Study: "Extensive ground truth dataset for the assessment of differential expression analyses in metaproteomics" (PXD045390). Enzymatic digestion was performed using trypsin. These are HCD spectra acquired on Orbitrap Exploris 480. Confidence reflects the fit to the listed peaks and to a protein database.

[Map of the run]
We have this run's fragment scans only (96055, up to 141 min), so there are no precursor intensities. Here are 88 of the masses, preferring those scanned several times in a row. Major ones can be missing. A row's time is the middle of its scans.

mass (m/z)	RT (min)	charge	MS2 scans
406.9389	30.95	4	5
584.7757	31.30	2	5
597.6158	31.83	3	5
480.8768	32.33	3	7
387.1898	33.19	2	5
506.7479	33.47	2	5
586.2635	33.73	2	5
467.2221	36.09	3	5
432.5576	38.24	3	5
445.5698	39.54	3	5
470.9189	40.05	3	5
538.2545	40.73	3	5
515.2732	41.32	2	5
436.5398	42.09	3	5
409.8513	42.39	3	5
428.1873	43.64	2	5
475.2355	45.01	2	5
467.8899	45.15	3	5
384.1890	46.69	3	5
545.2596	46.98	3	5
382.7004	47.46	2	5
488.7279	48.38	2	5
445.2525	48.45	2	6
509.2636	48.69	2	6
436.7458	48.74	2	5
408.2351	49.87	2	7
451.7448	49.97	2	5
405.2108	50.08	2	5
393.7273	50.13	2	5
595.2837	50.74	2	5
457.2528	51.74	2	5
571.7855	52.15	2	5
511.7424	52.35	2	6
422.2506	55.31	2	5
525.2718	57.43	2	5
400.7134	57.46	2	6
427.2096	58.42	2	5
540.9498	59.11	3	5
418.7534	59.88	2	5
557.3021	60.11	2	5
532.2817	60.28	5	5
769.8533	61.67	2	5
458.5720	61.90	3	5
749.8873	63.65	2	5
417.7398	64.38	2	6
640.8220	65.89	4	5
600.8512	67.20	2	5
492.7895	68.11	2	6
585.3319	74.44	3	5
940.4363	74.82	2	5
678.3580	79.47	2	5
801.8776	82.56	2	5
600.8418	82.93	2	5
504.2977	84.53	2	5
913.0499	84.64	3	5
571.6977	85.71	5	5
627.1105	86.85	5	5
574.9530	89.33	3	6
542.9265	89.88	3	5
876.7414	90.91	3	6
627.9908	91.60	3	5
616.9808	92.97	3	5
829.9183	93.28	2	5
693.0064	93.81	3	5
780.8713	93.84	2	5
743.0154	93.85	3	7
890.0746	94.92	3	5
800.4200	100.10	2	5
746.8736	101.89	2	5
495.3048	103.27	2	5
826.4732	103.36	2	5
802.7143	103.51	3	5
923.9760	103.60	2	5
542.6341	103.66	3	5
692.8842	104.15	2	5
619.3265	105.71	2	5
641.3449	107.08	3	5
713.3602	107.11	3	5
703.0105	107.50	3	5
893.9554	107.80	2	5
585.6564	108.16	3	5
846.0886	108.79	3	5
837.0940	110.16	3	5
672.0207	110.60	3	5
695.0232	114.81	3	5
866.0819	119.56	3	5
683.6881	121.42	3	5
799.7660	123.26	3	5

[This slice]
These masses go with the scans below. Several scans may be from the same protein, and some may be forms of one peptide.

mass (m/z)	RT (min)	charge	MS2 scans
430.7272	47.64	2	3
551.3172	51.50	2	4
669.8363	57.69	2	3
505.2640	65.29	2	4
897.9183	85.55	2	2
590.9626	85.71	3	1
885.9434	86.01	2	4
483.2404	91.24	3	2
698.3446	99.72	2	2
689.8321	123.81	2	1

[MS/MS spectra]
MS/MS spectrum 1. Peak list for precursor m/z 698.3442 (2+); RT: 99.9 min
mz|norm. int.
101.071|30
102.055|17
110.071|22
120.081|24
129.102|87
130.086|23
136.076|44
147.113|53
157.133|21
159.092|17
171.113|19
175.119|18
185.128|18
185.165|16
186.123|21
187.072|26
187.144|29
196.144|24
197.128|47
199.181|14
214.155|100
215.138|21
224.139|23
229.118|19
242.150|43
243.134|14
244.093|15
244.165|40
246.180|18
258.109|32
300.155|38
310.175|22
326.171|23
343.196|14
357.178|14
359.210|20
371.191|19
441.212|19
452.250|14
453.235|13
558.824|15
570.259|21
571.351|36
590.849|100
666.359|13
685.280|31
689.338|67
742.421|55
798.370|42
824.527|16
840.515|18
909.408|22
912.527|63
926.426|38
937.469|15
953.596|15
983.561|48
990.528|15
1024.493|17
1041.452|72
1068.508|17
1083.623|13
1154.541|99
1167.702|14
Matched peaks: a1 101.07 | Imm-E 102.06 | y1-H2O 129.10 | y1-NH3 130.09 | Imm-Y 136.08 | y1 147.11 | a2 214.16 | b2-H2O 224.14 | int(LD) 229.12 | b2 242.15 | int(DQ) 244.09 | y2 310.18 | int(LDQ) 357.18 | y3 441.21 | b4-H2O 452.25 | b4-NH3 453.24 | y4 570.26 | y5 685.28 | prec-H2O²⁺ 689.34 | y6 798.37 | y7-NH3 909.41 | y7 926.43 | b8-H2O 937.47 | y8 1041.45 | b9-H2O 1068.51 | y9 1154.54
Interpretation: QILDQLDEMYK
ID confidence: confident
Probable co-eluting peptide: LGEIAGIGLNVPSR (2+, m/z 698.40): b2 171.11 | y1 175.12 | b3 300.16 | y7 742.42 | y9 912.53 | y10 983.56

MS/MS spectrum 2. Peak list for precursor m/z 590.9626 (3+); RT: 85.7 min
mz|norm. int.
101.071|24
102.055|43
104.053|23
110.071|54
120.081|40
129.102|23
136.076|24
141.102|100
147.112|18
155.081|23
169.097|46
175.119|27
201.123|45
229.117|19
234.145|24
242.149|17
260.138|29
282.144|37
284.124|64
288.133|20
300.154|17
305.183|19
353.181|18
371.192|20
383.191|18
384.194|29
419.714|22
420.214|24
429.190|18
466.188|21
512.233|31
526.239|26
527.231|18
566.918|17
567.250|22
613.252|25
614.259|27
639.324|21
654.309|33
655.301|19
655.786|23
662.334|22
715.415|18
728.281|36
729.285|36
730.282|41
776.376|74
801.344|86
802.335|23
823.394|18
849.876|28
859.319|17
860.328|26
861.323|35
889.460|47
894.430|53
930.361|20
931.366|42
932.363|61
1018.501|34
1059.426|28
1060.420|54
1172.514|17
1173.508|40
Matched peaks: a1 102.06 | y1-H2O 129.10 | y1 147.11 | a2 201.12 | b2 229.12 | y2 234.15 | int(VAA) 242.15 | b3-H2O 282.14 | int(PAD) 284.12 | b3 300.15 | y3 305.18 | b4-H2O 353.18 | b4 371.19 | int(PADV) 383.19 | int(PADVE) 512.23 | b7 654.31 | y6 662.33 | y7 776.38 | y8 889.46 | y9 1018.50
Interpretation: EVAAPADVEINDELASK
ID confidence: confident
Probable co-eluting peptide: APGYAHLQAMDFMC[Carbamidomethyl]R (3+, m/z 589.93): b2 169.10 | y1 175.12 | y3 466.19 | y5 728.28 | y6 859.32 | y7 930.36

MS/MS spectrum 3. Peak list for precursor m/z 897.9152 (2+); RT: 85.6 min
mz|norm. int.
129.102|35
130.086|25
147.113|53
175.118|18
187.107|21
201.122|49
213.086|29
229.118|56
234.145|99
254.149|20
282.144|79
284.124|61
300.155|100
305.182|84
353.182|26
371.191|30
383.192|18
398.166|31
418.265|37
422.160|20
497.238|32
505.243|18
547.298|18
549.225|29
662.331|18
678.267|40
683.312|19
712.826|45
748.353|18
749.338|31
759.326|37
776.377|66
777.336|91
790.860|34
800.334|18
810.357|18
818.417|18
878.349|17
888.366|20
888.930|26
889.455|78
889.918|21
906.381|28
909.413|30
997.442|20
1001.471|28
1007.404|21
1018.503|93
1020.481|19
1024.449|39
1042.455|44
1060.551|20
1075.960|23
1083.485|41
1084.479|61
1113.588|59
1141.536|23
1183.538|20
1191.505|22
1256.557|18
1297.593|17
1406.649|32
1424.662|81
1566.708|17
Relative to scan 2, the neutral mass is about 23.95 Da heavier. The peaks in common include that scan's b4, y1, y2, y3, y6, y7, y8 and y9. Shifted by that mass: scan 2's b7 to 678.27.
Matched peaks: y1-H2O 129.10 | y1-NH3 130.09 | y1 147.11 | a2 201.12 | b2 229.12 | y2 234.15 | b3-H2O 282.14 | b3 300.16 | y3 305.18 | b4-H2O 353.18 | b4 371.19 | y4 418.27 | y6 662.33 | b7 678.27 | y13²⁺ 712.83 | y14²⁺ 748.35 | a8 749.34 | b8-H2O 759.33 | y7 776.38 | b8 777.34 | b9-H2O 888.37 | y8 889.46 | b9 906.38 | y9 1018.50 | y11 1256.56 | y15 1566.71
Interpretation: EVAAPADVEINDELASK with an aluminium ion in place of three protons (+23.958 Da) (unlocalised)
ID confidence: probable

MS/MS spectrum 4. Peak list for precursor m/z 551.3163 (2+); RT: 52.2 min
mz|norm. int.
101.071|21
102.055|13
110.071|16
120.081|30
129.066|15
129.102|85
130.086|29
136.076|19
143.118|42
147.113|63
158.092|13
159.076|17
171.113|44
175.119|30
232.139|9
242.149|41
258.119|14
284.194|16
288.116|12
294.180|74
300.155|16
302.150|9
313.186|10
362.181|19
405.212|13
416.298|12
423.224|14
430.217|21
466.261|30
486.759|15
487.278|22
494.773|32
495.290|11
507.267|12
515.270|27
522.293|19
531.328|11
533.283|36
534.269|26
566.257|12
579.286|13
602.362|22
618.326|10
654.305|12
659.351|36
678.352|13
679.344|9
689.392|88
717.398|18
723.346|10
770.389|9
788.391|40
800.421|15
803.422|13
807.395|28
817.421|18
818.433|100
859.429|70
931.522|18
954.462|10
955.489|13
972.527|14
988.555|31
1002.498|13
Matched peaks: Imm-E 102.06 | y1-H2O 129.10 | y1-NH3 130.09 | a2 143.12 | y1 147.11 | b2 171.11 | b3 284.19 | int(ESA) 288.12 | int(GIE) 300.16 | y3 416.30 | y8²⁺ 466.26 | y9²⁺ 494.77 | y4 531.33 | y5 602.36 | y6 689.39 | y7-H2O 800.42 | y7 818.43 | y8 931.52
Interpretation: LGIESADRLK
ID confidence: confident

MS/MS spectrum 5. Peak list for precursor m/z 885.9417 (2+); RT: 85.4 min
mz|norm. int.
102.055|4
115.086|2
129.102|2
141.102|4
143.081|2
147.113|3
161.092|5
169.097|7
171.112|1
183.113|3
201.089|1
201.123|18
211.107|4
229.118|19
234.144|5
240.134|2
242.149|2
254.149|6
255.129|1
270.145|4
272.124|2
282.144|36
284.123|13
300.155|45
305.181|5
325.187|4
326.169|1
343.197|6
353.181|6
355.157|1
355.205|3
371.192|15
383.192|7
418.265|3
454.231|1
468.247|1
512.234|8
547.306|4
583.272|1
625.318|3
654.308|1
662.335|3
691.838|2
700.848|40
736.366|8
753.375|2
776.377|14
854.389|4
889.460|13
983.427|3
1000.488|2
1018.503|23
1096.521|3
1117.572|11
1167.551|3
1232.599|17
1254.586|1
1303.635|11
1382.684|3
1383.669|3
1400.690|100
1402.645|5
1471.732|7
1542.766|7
The same neutral mass as scan 2, in a different charge state and at about the same time. Recurring here: scan 2's b7, y1, y2, y3, y6, y7, y8 and y9.
Matched peaks: a1 102.06 | int(AA-CO) 115.09 | y1-H2O 129.10 | int(AP-CO) 141.10 | int(AA) 143.08 | y1 147.11 | int(AP) 169.10 | int(VA) 171.11 | a2 201.12 | b2-H2O 211.11 | b2 229.12 | y2 234.14 | int(AAP) 240.13 | int(VAA) 242.15 | b3-H2O 282.14 | int(PAD) 284.12 | b3 300.16 | y3 305.18 | a4 343.20 | b4-H2O 353.18 | b4 371.19 | int(PADV) 383.19 | y4 418.27 | b5 468.25 | int(PADVE) 512.23 | y5 547.31 | int(PADVEI) 625.32 | b7 654.31 | y6 662.34 | y13-H2O²⁺ 691.84 | y13²⁺ 700.85 | y14²⁺ 736.37 | b8 753.38 | y7 776.38 | y8 889.46 | y9-H2O 1000.49 | y9 1018.50 | y10 1117.57 | y11 1232.60 | y12 1303.64 | y13-H2O 1382.68 | y13-NH3 1383.67 | y13 1400.69 | y14 1471.73 | y15 1542.77
Interpretation: EVAAPADVEINDELASK
ID confidence: confident

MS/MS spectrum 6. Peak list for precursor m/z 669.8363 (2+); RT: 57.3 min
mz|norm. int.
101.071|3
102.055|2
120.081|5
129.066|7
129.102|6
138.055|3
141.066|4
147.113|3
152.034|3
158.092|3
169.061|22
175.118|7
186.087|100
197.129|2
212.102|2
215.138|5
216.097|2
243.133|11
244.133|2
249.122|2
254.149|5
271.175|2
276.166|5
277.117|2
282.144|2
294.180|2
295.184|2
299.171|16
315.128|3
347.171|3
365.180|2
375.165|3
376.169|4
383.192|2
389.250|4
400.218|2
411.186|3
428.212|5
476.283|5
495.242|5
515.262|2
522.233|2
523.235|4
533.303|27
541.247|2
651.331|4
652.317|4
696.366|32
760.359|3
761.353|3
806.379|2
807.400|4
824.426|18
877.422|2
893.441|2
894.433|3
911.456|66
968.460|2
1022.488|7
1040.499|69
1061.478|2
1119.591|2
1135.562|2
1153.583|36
Matched peaks: Imm-Q 101.07 | Imm-E 102.06 | a2 158.09 | b2-NH3 169.06 | y1 175.12 | b2 186.09 | int(LT-H2O) 197.13 | int(LT) 215.14 | int(SQ) 216.10 | int(IE) 243.13 | a3 271.18 | y2 276.17 | b3-NH3 282.14 | b3 299.17 | y3 389.25 | a4 400.22 | b4-NH3 411.19 | b4 428.21 | y4 476.28 | y5 533.30 | y6 696.37 | y7-NH3 807.40 | y7 824.43 | y8-H2O 893.44 | y8-NH3 894.43 | y8 911.46 | y9-H2O 1022.49 | y9 1040.50 | y10-H2O 1135.56 | y10 1153.58
Interpretation: GQIESQYGSLTR
ID confidence: confident

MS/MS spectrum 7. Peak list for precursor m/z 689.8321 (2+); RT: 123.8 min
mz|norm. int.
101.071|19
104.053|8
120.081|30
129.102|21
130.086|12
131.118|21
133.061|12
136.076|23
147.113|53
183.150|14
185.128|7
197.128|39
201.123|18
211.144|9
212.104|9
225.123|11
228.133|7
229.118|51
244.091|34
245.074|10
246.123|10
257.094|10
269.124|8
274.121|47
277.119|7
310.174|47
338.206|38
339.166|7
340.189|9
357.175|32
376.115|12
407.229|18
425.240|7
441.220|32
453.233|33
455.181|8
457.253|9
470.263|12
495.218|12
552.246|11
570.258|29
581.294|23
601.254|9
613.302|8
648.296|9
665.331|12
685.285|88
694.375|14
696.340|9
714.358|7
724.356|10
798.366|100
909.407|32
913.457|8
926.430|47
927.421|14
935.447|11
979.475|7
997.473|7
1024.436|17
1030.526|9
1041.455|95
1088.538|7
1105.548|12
Relative to scan 1, the neutral mass is about 17.02 Da lighter. Recurring here: scan 1's y1, y2, y3, y4, y5, y6, y7 and y8. Shifted by that mass: that scan's b2 to 225.12.
Matched peaks: Imm-Q 101.07 | Imm-M 104.05 | y1-H2O 129.10 | y1-NH3 130.09 | Imm-Y 136.08 | y1 147.11 | a2 197.13 | int(LD-CO) 201.12 | b2 225.12 | int(LD) 229.12 | int(DQ) 244.09 | int(DE) 245.07 | y2 310.17 | b3 338.21 | int(LDQ) 357.18 | int(DEM) 376.12 | a4 425.24 | y3 441.22 | b4 453.23 | int(ILDQ) 470.26 | y4-H2O 552.25 | y4 570.26 | b5 581.29 | y5 685.29 | b6 694.38 | y6 798.37 | y7-NH3 909.41 | y7 926.43 | y8-NH3 1024.44 | y8 1041.46
Interpretation: [Gln->pyro-Glu]-QILDQLDEMYK
ID confidence: confident

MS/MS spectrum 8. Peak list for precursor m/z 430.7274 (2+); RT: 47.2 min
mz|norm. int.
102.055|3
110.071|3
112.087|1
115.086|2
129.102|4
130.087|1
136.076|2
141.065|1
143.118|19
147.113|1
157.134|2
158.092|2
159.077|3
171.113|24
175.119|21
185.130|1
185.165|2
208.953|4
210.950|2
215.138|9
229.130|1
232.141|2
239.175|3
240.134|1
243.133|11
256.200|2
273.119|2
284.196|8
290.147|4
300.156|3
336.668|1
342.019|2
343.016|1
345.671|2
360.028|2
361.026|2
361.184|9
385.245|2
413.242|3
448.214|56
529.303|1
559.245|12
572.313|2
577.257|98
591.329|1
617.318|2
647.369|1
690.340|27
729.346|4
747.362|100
Compared with scan 4, the neutral mass is about 241.18 Da lighter. Shared peaks include that scan's b2 and b3. Shifted by that mass: that scan's y3 to 175.12 (y1 here), y4 to 290.15 (y2 here), y5 to 361.18 (y3 here), y6 to 448.21 (y4 here), y7 to 577.26 (y5 here).
Matched peaks: Imm-E 102.06 | Imm-R-NH3 112.09 | int(SA-H2O) 141.07 | a2 143.12 | y1-NH3 158.09 | int(SA) 159.08 | b2 171.11 | y1 175.12 | int(IE-CO) 215.14 | int(IE) 243.13 | a3 256.20 | y2-NH3 273.12 | b3 284.20 | y2 290.15 | int(GIE) 300.16 | y6-H2O²⁺ 336.67 | y6²⁺ 345.67 | y3 361.18 | a4 385.25 | b4 413.24 | y4 448.21 | y5-H2O 559.25 | y5 577.26 | y6 690.34 | y7-H2O 729.35 | y7 747.36
Interpretation: LGIESADR
ID confidence: confident

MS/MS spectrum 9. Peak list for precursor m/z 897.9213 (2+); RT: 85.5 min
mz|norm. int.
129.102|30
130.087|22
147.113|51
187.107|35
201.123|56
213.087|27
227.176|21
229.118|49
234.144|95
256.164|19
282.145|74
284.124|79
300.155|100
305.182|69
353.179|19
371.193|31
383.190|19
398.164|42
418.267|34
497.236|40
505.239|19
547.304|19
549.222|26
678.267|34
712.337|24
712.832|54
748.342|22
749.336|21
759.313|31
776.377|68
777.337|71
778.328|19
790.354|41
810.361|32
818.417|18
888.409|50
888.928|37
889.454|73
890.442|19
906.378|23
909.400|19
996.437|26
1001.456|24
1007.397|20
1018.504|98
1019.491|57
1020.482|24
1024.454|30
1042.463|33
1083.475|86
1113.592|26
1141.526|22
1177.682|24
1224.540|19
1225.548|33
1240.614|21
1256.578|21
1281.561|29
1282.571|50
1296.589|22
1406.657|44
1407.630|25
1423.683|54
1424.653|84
The same precursor as scan 3 and at about the same time. A modification may sit on another residue here, which would move the fragments between the two sites. Recurring here: that scan's y1, y2, y3, y4, y7, y8, y13²⁺ and y14²⁺.
Matched peaks: y1-H2O 129.10 | y1-NH3 130.09 | y1 147.11 | a2 201.12 | b2 229.12 | y2 234.14 | b3-H2O 282.15 | int(PAD) 284.12 | b3 300.16 | y3 305.18 | b4-H2O 353.18 | b4 371.19 | int(PADV) 383.19 | y4 418.27 | y5 547.30 | y13²⁺ 712.83 | y14²⁺ 748.34 | y7 776.38 | y8 889.45 | b9 906.38 | b10-H2O 1001.46 | y9-H2O 1024.45 | y9 1042.46 | y10 1141.53 | y13-NH3 1407.63 | y13 1424.65
Interpretation: EVAAPADVEINDELASK with an aluminium ion in place of three protons (+23.958 Da) (unlocalised)
ID confidence: probable

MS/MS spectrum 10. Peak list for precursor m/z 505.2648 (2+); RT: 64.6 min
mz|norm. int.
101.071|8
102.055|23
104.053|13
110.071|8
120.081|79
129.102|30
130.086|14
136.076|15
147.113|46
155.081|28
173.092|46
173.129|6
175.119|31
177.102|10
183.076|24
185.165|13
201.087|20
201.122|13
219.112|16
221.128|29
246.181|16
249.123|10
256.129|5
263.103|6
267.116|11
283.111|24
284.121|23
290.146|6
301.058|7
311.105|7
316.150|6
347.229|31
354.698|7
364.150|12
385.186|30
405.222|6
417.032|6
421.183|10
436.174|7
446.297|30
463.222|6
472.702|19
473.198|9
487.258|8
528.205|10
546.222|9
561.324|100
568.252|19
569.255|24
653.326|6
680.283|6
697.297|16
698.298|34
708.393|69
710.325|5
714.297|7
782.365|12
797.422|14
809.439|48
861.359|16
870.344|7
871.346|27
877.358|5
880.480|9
Matched peaks: a1 102.06 | Imm-F 120.08 | y1-H2O 129.10 | y1-NH3 130.09 | y1 147.11 | a2 173.09 | int(VT-CO) 173.13 | b2-H2O 183.08 | b2 201.09 | int(VT) 201.12 | int(TF-CO) 221.13 | y2 246.18 | int(TF) 249.12 | int(FD) 263.10 | b3-H2O 284.12 | int(DVT) 316.15 | y3 347.23 | y6²⁺ 354.70 | int(TFD) 364.15 | y7²⁺ 405.22 | y4 446.30 | int(TFDV) 463.22 | b5-H2O 546.22 | y5 561.32 | y6 708.39 | y7 809.44 | y8 880.48
Interpretation: EATFDVTVK
ID confidence: confident

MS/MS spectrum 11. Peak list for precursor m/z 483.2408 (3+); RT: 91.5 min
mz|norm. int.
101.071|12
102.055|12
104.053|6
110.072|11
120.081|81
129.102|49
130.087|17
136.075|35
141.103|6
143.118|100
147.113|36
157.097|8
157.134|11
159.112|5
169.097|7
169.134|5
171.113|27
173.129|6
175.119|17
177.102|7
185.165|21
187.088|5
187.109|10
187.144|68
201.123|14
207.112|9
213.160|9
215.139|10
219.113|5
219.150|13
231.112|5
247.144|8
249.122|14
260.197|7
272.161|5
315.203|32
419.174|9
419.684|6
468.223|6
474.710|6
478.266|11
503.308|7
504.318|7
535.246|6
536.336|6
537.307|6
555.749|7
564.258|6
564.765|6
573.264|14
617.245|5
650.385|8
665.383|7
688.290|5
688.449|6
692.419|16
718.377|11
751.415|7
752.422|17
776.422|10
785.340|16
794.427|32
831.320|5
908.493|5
Matched peaks: Imm-F 120.08 | y1-H2O 129.10 | y1-NH3 130.09 | Imm-Y 136.08 | y1 147.11 | a2 187.14 | y2-NH3 201.12 | b2 215.14 | y3 315.20 | y4 478.27 | y5 617.25 | y6 688.29 | y7 785.34
Interpretation: TITVTFPADYPAK with an aluminium ion in place of three protons (+23.958 Da) (unlocalised)
ID confidence: probable

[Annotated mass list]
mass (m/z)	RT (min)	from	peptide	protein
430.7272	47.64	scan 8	LGIESADR	tig
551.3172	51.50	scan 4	LGIESADRLK	tig
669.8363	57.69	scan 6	GQIESQYGSLTR	tig
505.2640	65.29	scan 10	EATFDVTVK	tig
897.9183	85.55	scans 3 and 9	EVAAPADVEINDELASK with an aluminium ion in place of three protons (+23.958 Da); the site is not settled	tig
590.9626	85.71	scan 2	EVAAPADVEINDELASK	tig
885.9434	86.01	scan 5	EVAAPADVEINDELASK	tig
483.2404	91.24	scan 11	TITVTFPADYPAK and an aluminium ion in place of three protons (+23.958 Da), position not fixed by the fragments	tig
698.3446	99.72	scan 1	QILDQLDEMYK	tig
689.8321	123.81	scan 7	[Gln->pyro-Glu]-QILDQLDEMYK	tig

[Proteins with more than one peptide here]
- Scans 1, 2, 3, 4, 5, 6, 7, 8, 9, 10 and 11: 7 peptides of Trigger factor (tig, Q1MHK9, Rhizobium johnstonii). These scans cover residues 220-232, 238-273, 278-289 and 295-305 of its 494 residues.